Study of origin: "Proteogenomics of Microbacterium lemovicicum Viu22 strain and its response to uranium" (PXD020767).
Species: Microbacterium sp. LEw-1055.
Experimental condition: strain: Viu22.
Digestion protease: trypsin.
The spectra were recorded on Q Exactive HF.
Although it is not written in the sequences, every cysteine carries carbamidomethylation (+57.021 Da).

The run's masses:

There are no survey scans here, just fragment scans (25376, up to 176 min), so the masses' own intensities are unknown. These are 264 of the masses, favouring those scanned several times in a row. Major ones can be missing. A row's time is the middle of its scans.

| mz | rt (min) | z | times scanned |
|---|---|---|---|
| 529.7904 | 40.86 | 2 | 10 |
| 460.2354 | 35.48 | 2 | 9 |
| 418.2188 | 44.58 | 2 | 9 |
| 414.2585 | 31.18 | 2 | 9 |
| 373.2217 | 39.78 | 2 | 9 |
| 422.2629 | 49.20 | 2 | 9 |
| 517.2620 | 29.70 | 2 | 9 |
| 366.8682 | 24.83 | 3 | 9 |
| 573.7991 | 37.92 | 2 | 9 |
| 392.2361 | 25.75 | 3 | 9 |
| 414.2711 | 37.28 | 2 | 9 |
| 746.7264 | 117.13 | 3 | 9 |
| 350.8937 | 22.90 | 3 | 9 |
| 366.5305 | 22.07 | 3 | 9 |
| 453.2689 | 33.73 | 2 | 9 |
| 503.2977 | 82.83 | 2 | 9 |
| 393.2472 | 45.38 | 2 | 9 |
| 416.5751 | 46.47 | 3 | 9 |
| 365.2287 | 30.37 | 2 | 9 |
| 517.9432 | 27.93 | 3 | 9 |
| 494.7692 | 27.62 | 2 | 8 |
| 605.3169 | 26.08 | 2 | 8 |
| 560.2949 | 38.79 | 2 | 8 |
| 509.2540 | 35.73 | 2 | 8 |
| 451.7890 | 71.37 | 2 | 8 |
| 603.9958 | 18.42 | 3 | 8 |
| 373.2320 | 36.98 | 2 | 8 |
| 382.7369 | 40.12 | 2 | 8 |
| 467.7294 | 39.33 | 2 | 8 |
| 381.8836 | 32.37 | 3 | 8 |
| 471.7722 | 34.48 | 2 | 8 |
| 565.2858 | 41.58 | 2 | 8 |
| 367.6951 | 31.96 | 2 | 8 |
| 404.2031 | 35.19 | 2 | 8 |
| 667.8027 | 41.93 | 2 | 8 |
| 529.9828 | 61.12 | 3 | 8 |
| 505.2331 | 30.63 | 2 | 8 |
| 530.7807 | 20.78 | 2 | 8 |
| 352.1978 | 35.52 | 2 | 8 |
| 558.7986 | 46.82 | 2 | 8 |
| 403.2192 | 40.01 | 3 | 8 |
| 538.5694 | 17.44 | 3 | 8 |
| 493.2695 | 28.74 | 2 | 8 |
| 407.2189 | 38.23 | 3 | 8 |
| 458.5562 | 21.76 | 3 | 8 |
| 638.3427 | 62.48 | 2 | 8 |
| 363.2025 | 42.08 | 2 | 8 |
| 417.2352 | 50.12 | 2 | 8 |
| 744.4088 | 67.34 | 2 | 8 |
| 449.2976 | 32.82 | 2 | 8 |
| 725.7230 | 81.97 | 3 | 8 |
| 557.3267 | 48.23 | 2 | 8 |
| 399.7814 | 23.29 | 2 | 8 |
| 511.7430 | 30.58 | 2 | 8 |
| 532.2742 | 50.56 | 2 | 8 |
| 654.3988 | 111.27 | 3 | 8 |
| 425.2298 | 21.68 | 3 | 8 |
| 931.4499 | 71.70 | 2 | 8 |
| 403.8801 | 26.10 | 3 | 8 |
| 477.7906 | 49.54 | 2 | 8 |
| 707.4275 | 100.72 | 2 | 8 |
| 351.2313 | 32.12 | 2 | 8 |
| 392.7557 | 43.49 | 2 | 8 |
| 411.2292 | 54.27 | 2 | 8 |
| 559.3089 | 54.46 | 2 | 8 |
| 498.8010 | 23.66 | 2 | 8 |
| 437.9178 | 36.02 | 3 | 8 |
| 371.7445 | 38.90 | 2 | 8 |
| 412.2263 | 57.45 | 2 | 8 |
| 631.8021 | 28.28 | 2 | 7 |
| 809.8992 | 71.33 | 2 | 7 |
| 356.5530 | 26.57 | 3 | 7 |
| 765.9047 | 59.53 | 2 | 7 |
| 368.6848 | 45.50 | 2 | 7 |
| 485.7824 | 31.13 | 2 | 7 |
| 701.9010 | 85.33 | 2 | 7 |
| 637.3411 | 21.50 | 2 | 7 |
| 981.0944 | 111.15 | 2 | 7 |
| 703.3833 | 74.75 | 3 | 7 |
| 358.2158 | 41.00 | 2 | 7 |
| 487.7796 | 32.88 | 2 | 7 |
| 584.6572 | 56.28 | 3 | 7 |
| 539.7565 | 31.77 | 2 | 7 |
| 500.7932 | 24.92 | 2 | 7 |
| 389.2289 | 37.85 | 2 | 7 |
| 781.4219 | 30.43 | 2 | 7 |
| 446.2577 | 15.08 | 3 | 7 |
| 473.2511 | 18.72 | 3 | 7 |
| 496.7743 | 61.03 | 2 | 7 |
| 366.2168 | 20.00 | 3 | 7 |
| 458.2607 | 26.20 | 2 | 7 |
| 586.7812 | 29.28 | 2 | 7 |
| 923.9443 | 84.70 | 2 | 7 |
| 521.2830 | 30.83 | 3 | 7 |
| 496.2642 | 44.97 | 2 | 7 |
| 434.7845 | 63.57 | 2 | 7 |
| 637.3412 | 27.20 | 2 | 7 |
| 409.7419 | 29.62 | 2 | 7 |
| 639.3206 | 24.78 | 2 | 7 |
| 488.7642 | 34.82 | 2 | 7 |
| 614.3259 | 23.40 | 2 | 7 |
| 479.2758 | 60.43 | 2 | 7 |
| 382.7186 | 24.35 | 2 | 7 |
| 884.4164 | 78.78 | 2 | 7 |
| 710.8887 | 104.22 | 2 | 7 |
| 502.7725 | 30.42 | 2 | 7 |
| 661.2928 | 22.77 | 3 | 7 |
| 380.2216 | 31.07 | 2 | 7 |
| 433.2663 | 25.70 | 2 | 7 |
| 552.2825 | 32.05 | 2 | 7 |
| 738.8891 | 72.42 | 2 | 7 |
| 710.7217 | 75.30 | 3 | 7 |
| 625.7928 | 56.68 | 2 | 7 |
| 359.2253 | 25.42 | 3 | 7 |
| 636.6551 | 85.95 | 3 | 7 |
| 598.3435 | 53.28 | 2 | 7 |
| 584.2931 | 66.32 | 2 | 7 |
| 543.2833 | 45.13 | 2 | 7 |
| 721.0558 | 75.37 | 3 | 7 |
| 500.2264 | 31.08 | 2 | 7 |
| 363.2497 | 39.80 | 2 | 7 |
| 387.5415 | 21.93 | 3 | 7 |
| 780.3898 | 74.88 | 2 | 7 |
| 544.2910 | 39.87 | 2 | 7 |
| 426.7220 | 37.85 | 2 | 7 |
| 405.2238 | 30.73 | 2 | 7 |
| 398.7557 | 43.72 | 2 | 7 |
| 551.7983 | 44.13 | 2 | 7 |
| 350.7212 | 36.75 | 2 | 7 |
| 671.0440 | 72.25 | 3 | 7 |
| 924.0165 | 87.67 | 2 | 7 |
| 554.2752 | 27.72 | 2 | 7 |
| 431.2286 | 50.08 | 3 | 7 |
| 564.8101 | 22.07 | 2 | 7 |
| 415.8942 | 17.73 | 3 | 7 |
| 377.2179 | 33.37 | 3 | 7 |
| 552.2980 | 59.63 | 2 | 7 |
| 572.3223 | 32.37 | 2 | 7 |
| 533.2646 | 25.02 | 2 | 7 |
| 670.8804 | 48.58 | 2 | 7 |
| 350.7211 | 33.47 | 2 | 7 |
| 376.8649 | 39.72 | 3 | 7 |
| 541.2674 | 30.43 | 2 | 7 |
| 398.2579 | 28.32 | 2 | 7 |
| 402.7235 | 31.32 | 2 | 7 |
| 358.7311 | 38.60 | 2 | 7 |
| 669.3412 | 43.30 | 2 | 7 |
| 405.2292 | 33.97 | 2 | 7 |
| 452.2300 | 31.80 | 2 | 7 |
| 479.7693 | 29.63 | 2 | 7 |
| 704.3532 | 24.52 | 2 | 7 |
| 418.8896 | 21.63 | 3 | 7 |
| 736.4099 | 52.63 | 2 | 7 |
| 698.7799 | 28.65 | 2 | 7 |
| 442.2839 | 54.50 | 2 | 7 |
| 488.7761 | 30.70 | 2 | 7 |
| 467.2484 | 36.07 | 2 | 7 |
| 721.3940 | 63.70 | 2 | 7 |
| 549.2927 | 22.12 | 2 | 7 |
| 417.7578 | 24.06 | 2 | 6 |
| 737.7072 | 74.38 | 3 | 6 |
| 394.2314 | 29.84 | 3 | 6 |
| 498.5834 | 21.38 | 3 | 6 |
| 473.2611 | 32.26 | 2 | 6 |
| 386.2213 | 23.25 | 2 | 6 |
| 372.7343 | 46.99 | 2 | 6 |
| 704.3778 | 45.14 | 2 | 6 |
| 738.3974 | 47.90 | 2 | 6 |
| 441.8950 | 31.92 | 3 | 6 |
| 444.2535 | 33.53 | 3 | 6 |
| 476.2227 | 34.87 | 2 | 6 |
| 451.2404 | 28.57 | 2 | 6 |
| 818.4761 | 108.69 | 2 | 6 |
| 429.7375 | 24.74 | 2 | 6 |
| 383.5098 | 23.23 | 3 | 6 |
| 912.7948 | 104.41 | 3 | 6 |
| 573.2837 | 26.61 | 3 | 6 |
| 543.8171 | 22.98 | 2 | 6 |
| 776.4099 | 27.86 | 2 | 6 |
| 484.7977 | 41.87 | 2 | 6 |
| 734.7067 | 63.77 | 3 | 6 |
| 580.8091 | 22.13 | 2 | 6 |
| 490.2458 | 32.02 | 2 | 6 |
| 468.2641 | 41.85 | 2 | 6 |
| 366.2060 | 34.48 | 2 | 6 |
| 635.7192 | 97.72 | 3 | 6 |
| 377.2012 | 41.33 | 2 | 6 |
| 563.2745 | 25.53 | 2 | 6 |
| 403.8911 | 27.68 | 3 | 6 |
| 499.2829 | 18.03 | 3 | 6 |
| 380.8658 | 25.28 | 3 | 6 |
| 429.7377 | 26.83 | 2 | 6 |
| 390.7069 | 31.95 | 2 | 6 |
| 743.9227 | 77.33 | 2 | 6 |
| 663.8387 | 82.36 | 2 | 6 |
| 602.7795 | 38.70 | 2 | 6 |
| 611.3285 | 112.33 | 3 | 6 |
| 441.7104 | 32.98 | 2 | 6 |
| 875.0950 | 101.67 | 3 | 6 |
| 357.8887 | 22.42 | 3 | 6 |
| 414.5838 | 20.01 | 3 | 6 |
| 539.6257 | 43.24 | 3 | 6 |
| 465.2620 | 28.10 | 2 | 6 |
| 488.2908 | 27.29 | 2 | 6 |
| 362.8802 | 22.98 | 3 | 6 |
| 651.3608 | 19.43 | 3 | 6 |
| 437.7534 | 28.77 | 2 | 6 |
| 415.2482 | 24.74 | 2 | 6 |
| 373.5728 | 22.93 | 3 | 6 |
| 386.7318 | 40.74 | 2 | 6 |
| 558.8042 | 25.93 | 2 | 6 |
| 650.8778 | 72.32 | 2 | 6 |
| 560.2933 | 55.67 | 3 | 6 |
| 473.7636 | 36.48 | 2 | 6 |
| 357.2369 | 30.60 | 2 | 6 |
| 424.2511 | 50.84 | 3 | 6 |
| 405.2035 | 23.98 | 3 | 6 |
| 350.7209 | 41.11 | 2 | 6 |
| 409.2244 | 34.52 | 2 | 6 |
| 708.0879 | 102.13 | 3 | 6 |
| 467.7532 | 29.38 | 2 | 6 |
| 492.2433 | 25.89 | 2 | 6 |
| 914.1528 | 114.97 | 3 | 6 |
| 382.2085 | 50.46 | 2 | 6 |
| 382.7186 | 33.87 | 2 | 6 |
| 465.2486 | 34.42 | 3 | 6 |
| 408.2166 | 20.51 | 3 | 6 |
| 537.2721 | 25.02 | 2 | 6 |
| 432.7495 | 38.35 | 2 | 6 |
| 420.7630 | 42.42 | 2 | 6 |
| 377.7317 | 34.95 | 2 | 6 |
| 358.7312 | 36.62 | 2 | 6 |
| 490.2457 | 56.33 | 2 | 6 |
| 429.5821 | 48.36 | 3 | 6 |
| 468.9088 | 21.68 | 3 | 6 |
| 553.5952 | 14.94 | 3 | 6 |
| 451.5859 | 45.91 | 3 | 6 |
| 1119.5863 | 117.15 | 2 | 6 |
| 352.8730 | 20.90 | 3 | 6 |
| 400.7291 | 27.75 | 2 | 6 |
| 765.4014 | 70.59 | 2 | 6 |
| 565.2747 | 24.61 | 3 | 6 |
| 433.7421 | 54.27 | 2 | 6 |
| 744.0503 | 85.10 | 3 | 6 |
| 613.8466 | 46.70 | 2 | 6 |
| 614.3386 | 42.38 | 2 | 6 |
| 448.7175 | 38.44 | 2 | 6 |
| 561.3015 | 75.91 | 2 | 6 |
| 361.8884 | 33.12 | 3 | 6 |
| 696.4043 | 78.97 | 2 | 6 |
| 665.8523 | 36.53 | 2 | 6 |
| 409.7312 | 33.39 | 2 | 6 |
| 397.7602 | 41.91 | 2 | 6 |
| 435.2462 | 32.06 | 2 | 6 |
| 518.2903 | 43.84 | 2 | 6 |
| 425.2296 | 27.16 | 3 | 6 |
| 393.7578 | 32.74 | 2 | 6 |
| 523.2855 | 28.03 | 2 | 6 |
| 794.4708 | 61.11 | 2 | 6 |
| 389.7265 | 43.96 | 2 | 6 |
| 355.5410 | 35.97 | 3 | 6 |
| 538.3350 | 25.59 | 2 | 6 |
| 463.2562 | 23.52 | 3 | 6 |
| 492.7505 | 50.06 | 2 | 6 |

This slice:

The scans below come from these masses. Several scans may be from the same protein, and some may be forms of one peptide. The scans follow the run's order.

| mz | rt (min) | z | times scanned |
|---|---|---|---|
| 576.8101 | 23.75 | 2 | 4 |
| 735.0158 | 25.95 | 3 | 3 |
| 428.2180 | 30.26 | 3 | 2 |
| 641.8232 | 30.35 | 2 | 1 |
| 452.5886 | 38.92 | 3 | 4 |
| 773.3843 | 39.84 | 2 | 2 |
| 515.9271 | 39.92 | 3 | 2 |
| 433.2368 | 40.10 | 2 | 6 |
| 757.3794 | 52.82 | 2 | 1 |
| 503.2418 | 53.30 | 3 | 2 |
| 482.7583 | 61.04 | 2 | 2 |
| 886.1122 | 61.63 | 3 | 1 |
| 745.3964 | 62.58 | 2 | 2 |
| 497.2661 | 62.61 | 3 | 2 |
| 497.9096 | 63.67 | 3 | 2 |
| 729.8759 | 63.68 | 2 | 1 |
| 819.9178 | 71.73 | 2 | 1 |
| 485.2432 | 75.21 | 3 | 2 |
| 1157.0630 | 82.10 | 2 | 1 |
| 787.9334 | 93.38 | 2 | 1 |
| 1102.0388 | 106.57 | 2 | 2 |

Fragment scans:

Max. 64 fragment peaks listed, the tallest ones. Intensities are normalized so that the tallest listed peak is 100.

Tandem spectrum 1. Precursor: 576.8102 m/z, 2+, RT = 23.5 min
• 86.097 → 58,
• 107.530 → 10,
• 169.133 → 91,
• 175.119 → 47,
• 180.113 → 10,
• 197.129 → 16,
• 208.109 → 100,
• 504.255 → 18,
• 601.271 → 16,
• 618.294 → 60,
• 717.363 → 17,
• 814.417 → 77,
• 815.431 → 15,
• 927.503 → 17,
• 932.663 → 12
ID: QPLPVNGSANR [99%]
Fragment ions: 86.097 is L/I immonium, 169.133 is int PV-CO, 175.119 is y1, 197.129 is int PV, 208.109 is b2-H2O, 504.255 is y5, 601.271 is y6-NH3, 618.294 is y6, 717.363 is y7, 814.417 is y8, 927.503 is y9

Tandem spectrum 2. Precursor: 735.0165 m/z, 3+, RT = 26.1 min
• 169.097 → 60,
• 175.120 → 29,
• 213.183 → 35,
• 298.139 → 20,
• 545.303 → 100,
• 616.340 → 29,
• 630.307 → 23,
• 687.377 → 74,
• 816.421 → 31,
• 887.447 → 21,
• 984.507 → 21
ID: MNDAGTPKDTSTPAEAAPTTAR [90%]
Fragment ions: 169.097 is int PA, 175.120 is y1, 298.139 is int PAE, 545.303 is y5, 616.340 is y6, 630.307 is int PKDTST, 687.377 is y7, 816.421 is y8, 887.447 is y9, 984.507 is y10

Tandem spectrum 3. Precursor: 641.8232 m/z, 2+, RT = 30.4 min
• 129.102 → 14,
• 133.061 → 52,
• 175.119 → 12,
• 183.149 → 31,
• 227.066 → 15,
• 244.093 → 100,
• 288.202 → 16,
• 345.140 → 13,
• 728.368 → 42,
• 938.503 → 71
ID: DQTPLSSHELR [99%]
Fragment ions: 175.119 is y1, 227.066 is b2-NH3, 244.093 is b2, 288.202 is y2, 345.140 is b3, 728.368 is y6, 938.503 is y8

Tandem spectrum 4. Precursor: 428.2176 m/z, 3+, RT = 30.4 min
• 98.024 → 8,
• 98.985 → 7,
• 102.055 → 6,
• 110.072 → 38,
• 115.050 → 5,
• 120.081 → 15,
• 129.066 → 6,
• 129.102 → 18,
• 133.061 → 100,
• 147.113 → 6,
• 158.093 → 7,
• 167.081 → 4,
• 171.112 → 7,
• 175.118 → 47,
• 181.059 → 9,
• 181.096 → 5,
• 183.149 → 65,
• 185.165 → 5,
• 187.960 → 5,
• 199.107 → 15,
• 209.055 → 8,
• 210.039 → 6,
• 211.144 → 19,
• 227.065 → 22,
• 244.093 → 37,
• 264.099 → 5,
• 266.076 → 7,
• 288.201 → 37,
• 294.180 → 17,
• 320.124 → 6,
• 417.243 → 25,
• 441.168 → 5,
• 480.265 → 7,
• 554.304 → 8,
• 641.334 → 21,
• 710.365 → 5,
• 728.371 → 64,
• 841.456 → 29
Same neutral mass as scan 3, in a different charge state and at about the same time. Recurring here: that scan's b2, y1, y2 and y6.
ID: DQTPLSSHELR [99%]
Fragment ions: 102.055 is E immonium, 110.072 is H immonium, 158.093 is y1-NH3, 171.112 is int TP-CO, 175.118 is y1, 181.096 is int TP-H2O, 183.149 is int PL-CO, 199.107 is int TP, 211.144 is int PL, 227.065 is b2-NH3, 244.093 is b2, 288.201 is y2, 417.243 is y3, 554.304 is y4, 641.334 is y5, 710.365 is y6-H2O, 728.371 is y6, 841.456 is y7

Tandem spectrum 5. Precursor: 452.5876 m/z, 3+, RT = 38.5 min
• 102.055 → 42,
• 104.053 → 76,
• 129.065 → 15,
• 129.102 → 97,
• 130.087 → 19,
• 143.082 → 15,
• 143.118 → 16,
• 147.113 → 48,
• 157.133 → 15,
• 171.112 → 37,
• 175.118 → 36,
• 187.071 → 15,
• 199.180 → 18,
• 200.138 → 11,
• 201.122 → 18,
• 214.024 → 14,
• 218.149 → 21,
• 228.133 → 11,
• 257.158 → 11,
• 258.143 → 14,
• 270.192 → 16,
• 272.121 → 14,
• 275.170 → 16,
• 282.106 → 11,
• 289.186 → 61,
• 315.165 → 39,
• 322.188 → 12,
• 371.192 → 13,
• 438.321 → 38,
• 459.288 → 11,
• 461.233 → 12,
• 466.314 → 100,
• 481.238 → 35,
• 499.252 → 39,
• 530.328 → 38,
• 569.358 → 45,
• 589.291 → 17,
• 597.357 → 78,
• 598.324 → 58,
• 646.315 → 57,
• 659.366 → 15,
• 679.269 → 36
ID: KADPSVVEAAVAAK [99%]
Fragment ions: 102.055 is E immonium, 129.102 is y1-H2O, 130.087 is y1-NH3, 147.113 is y1, 200.138 is b2, 201.122 is y2-NH3, 218.149 is y2, 257.158 is y6-NH3^2+, 272.121 is int EAA, 289.186 is y3, 315.165 is b3, 371.192 is int VEAA, 459.288 is y5, 481.238 is b5-H2O, 499.252 is b5, 530.328 is y6, 598.324 is b6, 659.366 is y7
Another precursor seems to contribute: RIPVMIGGAGEQK, 3+, precursor 452.59. Ions: 270.192 is b2, 275.170 is y2, 461.233 is y4, 466.314 is b4, 589.291 is y6, 597.357 is b5, 646.315 is y7

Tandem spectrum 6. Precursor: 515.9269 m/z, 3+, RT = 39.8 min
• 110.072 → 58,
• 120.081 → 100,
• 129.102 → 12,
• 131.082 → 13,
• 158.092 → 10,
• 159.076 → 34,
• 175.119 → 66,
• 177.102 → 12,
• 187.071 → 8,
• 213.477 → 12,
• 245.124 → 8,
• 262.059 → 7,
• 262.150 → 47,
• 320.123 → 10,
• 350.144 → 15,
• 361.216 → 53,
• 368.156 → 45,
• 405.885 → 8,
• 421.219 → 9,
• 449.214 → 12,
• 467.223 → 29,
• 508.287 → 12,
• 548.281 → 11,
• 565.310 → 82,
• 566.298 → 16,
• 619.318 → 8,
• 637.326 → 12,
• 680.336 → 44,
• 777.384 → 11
ID: ETHVVAASADGFVSR [99%]
Fragment ions: 110.072 is H immonium, 120.081 is F immonium, 131.082 is int AS-CO, 158.092 is y1-NH3, 159.076 is int AS, 175.119 is y1, 187.071 is int AD, 245.124 is y2-NH3, 262.150 is y2, 320.123 is int DGF, 350.144 is b3-H2O, 361.216 is y3, 368.156 is b3, 449.214 is b4-H2O, 467.223 is b4, 508.287 is y4, 548.281 is b5-H2O, 565.310 is y5, 566.298 is b5, 619.318 is b6-H2O, 637.326 is b6, 680.336 is y6, 777.384 is b8-H2O

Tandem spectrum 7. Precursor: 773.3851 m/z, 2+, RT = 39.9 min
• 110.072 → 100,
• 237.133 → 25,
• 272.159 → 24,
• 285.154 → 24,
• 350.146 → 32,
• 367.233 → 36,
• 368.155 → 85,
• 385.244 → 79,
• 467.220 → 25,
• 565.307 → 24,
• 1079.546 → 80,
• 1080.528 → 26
Same neutral mass as scan 6, at another charge and at about the same time. The peaks in common include that scan's b3, b4 and y5.
ID: ETHVVAASADGFVSR [60%]
Fragment ions: 110.072 is H immonium, 237.133 is int HV, 350.146 is b3-H2O, 368.155 is b3, 467.220 is b4, 565.307 is y5, 1079.546 is y11

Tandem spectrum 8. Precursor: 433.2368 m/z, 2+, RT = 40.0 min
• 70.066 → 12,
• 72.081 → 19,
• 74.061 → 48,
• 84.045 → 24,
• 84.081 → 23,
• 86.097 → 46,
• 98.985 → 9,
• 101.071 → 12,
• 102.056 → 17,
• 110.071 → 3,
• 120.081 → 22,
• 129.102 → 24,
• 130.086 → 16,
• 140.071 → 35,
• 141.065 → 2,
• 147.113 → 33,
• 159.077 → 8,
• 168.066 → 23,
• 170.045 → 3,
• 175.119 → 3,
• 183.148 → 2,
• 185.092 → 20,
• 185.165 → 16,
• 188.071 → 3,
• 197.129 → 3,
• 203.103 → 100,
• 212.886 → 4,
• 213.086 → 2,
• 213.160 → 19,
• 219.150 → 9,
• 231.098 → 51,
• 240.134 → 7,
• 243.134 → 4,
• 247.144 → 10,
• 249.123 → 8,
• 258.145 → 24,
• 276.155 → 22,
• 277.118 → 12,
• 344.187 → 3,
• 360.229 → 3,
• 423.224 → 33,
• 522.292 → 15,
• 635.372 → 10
ID: TEIVFEK [99%]
Fragment ions: 72.081 is V immonium, 74.061 is a1, 84.045 is E-H2O immonium, 84.081 is K-NH3 immonium, 86.097 is L/I immonium, 102.056 is E immonium, 120.081 is F immonium, 129.102 is y1-H2O, 130.086 is y1-NH3, 147.113 is y1, 185.165 is int IV-CO, 203.103 is a2, 213.086 is b2-H2O, 213.160 is int IV, 219.150 is int VF-CO, 231.098 is b2, 243.134 is int EI, 247.144 is int VF, 249.123 is int FE-CO, 258.145 is y2-H2O, 276.155 is y2, 277.118 is int FE, 360.229 is int IVF, 423.224 is y3, 522.292 is y4, 635.372 is y5

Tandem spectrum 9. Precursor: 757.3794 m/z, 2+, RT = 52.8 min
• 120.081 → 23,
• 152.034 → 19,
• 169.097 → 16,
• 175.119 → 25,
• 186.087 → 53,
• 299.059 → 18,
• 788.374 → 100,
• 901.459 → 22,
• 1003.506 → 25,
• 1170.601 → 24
ID: GQTGPATLGAWNANR [90%]
Fragment ions: 169.097 is int PA, 175.119 is y1, 186.087 is b2, 788.374 is y7, 901.459 is y8, 1170.601 is y11

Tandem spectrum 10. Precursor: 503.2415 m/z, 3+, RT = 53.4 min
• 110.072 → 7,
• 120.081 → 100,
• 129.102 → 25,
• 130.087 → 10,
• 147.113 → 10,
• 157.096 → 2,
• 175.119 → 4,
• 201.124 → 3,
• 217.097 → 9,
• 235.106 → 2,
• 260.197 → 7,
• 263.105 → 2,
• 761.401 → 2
ID: FDTM(+15.99)VHSADDILK [90%]
Fragment ions: 110.072 is H immonium, 120.081 is F immonium, 129.102 is y1-H2O, 130.087 is y1-NH3, 147.113 is y1, 235.106 is a2, 260.197 is y2, 263.105 is b2, 761.401 is y7

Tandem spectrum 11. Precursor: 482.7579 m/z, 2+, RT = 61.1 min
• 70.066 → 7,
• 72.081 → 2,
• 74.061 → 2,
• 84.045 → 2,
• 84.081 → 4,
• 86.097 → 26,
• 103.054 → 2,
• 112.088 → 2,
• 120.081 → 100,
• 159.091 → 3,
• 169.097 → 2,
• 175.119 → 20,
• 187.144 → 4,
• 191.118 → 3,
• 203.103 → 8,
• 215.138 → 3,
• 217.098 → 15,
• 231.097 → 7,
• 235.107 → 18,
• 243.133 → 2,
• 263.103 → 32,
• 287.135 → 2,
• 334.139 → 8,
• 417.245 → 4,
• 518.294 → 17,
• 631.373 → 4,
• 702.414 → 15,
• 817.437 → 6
ID: FDALTLER [99%]
Fragment ions: 74.061 is T immonium, 84.045 is E-H2O immonium, 86.097 is L/I immonium, 112.088 is R-NH3 immonium, 120.081 is F immonium, 175.119 is y1, 187.144 is int LT-CO, 215.138 is int LT, 235.107 is a2, 243.133 is int LE, 263.103 is b2, 287.135 is y2-NH3, 334.139 is b3, 417.245 is y3, 518.294 is y4, 631.373 is y5, 702.414 is y6, 817.437 is y7

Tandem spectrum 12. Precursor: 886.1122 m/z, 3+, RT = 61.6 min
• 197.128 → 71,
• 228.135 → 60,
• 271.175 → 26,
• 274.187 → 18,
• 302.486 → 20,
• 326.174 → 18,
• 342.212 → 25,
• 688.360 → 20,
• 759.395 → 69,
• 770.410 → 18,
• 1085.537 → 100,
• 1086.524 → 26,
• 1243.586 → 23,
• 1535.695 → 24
ID: GLGAAPVEGQKLEYSAPNDAGEVEVR [90%]
Fragment ions: 197.128 is int PV, 228.135 is b3, 274.187 is y2, 688.360 is y6, 759.395 is y7, 1086.524 is y20-H2O^2+, 1243.586 is y12, 1535.695 is y14

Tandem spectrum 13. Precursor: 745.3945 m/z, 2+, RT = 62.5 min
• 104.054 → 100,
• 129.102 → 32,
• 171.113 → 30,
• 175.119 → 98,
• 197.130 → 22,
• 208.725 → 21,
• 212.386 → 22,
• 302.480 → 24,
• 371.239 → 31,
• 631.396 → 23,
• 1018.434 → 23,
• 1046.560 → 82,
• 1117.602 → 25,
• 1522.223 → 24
ID: LGMAAGDDKFLPVR [90%]
Fragment ions: 104.054 is M immonium, 171.113 is b2, 175.119 is y1, 197.130 is int PV, 371.239 is y3, 631.396 is y5, 1046.560 is y9, 1117.602 is y10

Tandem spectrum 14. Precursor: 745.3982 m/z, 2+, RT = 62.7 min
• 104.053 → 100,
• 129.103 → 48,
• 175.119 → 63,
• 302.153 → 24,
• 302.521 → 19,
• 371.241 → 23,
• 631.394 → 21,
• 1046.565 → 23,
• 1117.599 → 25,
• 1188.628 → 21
Same precursor as scan 13 and at about the same time. Recurring here: scan 13's y1, y3, y5, y9 and y10.
ID: LGMAAGDDKFLPVR [90%]
Fragment ions: 104.053 is M immonium, 175.119 is y1, 302.153 is b3, 371.241 is y3, 631.394 is y5, 1046.565 is y9, 1117.599 is y10, 1188.628 is y11

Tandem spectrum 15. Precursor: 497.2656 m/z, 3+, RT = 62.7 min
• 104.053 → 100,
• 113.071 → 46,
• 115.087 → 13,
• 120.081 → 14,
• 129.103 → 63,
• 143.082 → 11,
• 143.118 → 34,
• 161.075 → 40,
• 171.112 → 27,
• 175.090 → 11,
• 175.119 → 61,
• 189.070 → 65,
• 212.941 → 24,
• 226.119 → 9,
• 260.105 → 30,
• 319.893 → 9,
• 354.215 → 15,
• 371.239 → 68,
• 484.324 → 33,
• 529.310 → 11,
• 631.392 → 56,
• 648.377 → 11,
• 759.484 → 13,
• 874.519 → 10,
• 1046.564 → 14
Same neutral mass as scan 13, in a different charge state and at about the same time. Shared peaks include scan 13's b2, y1, y3, y5 and y9.
ID: LGMAAGDDKFLPVR [99%]
Fragment ions: 104.053 is M immonium, 115.087 is int AA-CO, 120.081 is F immonium, 143.082 is int AA, 143.118 is a2, 161.075 is int GM-CO, 171.112 is b2, 175.119 is y1, 189.070 is int GM, 260.105 is int GMA, 354.215 is y3-NH3, 371.239 is y3, 484.324 is y4, 631.392 is y5, 759.484 is y6, 874.519 is y7, 1046.564 is y9

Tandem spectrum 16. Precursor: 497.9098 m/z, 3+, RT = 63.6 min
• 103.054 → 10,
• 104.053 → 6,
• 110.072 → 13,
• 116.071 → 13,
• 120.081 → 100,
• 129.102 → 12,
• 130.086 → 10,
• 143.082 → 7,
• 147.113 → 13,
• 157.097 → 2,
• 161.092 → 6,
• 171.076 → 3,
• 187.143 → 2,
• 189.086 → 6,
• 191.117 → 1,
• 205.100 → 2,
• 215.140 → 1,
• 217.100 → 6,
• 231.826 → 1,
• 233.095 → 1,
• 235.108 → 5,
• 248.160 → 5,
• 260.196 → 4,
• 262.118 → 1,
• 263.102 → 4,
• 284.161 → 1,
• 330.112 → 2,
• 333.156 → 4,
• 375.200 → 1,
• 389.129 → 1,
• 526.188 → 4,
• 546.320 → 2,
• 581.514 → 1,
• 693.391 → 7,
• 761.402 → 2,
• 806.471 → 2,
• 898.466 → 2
Compared with scan 10, the neutral mass is about 16.00 Da lighter. The peaks in common include scan 10's b2, y1, y2 and y7.
ID: FDTMVHSADDILK [99%]
Fragment ions: 104.053 is M immonium, 110.072 is H immonium, 120.081 is F immonium, 129.102 is y1-H2O, 130.086 is y1-NH3, 147.113 is y1, 187.143 is y3^2+, 205.100 is int TM-CO, 233.095 is int TM, 235.108 is a2, 260.196 is y2, 263.102 is b2, 389.129 is int SADD, 761.402 is y7, 898.466 is y8

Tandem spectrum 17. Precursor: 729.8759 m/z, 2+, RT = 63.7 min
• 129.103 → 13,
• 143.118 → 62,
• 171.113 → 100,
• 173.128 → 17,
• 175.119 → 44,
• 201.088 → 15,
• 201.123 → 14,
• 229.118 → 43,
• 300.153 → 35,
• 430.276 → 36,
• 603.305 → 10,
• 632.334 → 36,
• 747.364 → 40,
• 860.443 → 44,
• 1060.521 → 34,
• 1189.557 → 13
ID: VAVEAELDSDALAR [99%]
Fragment ions: 143.118 is a2, 171.113 is b2, 175.119 is y1, 201.088 is int EA, 201.123 is int VE-CO, 229.118 is int VE, 300.153 is int AVE, 430.276 is y4, 632.334 is y6, 747.364 is y7, 860.443 is y8, 1060.521 is y10, 1189.557 is y11

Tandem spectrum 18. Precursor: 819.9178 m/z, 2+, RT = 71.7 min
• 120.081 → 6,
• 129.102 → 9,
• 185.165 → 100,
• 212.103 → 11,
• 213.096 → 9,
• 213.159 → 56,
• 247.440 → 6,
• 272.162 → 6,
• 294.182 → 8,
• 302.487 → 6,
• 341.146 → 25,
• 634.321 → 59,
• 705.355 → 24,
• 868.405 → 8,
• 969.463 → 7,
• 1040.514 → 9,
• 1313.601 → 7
ID: LVIGTDATYAPNEFK [90%]
Fragment ions: 120.081 is F immonium, 129.102 is y1-H2O, 185.165 is a2, 212.103 is int PN, 213.159 is b2, 272.162 is int IGT, 294.182 is y2, 341.146 is int PNE, 634.321 is y5, 705.355 is y6, 868.405 is y7, 969.463 is y8, 1040.514 is y9, 1313.601 is y12

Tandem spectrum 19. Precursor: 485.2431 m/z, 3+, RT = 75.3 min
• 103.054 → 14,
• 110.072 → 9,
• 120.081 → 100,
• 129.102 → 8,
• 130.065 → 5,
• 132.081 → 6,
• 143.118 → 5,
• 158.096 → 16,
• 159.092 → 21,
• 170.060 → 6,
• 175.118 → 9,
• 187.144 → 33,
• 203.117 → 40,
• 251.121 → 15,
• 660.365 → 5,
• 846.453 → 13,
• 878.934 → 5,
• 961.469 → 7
ID: FMTLDWDEKIR [90%]
From: Phosphoglucomutase, alpha-D-glucose phosphate-specific (DC432_05495, A0A2T7WSI5, Microbacterium testaceum)
Fragment ions: 120.081 is F immonium, 159.092 is W immonium, 175.118 is y1, 251.121 is a2, 660.365 is y5, 846.453 is y6, 961.469 is y7

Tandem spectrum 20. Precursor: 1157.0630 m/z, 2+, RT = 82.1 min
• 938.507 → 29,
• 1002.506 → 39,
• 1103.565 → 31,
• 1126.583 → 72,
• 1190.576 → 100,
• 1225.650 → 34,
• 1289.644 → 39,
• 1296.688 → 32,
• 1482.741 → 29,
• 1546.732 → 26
ID: VAGGYTAFDAAVSTPELM(+15.99)GQVGR [60%]
Fragment ions: 1002.506 is y9, 1103.565 is y10, 1126.583 is y11-CH4SO, 1190.576 is y11, 1225.650 is y12-CH4SO, 1289.644 is y12, 1296.688 is y13-CH4SO, 1482.741 is y15-CH4SO, 1546.732 is y15

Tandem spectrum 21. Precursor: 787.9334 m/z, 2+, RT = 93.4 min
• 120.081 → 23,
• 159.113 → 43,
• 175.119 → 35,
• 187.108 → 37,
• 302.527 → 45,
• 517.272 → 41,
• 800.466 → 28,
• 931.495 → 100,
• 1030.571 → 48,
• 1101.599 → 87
ID: SVSSLAVMGLLPSSAR [90%]
Fragment ions: 159.113 is a2, 175.119 is y1, 187.108 is b2, 517.272 is y5, 800.466 is y8, 931.495 is y9, 1030.571 is y10, 1101.599 is y11

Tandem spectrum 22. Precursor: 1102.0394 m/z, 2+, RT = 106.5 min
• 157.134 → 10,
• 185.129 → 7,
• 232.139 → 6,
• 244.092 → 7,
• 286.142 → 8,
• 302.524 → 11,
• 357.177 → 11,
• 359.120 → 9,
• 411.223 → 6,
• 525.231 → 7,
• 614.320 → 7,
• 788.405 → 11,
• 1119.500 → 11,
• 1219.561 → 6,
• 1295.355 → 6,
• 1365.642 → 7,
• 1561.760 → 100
ID: ALGDADVPVFVESDQEWLGR [90%]
Fragment ions: 157.134 is a2, 185.129 is b2, 232.139 is y2, 244.092 is int DQ, 357.177 is b4, 359.120 is int GDAD, 411.223 is int DVPV, 525.231 is b6-H2O, 788.405 is y6, 1119.500 is y9, 1365.642 is y11, 1561.760 is y13

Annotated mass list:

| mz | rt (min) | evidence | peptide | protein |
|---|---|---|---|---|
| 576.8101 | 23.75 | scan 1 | QPLPVNGSANR | - |
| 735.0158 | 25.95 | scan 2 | MNDAGTPKDTSTPAEAAPTTAR | - |
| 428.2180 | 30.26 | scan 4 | DQTPLSSHELR | - |
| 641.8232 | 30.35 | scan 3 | DQTPLSSHELR | - |
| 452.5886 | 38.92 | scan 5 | KADPSVVEAAVAAK | - |
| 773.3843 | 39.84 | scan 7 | ETHVVAASADGFVSR (uncertain) | - |
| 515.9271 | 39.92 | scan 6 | ETHVVAASADGFVSR | - |
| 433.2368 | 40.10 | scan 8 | TEIVFEK | - |
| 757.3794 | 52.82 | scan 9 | GQTGPATLGAWNANR | - |
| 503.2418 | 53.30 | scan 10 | FDTM(+15.99)VHSADDILK | - |
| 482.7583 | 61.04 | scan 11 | FDALTLER | - |
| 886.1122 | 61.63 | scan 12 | GLGAAPVEGQKLEYSAPNDAGEVEVR | - |
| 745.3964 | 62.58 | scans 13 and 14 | LGMAAGDDKFLPVR | - |
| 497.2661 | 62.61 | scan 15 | LGMAAGDDKFLPVR | - |
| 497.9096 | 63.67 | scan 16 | FDTMVHSADDILK | - |
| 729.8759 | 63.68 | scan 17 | VAVEAELDSDALAR | - |
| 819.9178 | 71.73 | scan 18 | LVIGTDATYAPNEFK | - |
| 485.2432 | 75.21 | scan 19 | FMTLDWDEKIR | Phosphoglucomutase, alpha-D-glucose phosphate-specific (A0A2T7WSI5) |
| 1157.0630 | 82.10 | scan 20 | VAGGYTAFDAAVSTPELM(+15.99)GQVGR (uncertain) | - |
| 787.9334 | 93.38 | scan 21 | SVSSLAVMGLLPSSAR | - |
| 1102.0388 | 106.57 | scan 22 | ALGDADVPVFVESDQEWLGR | - |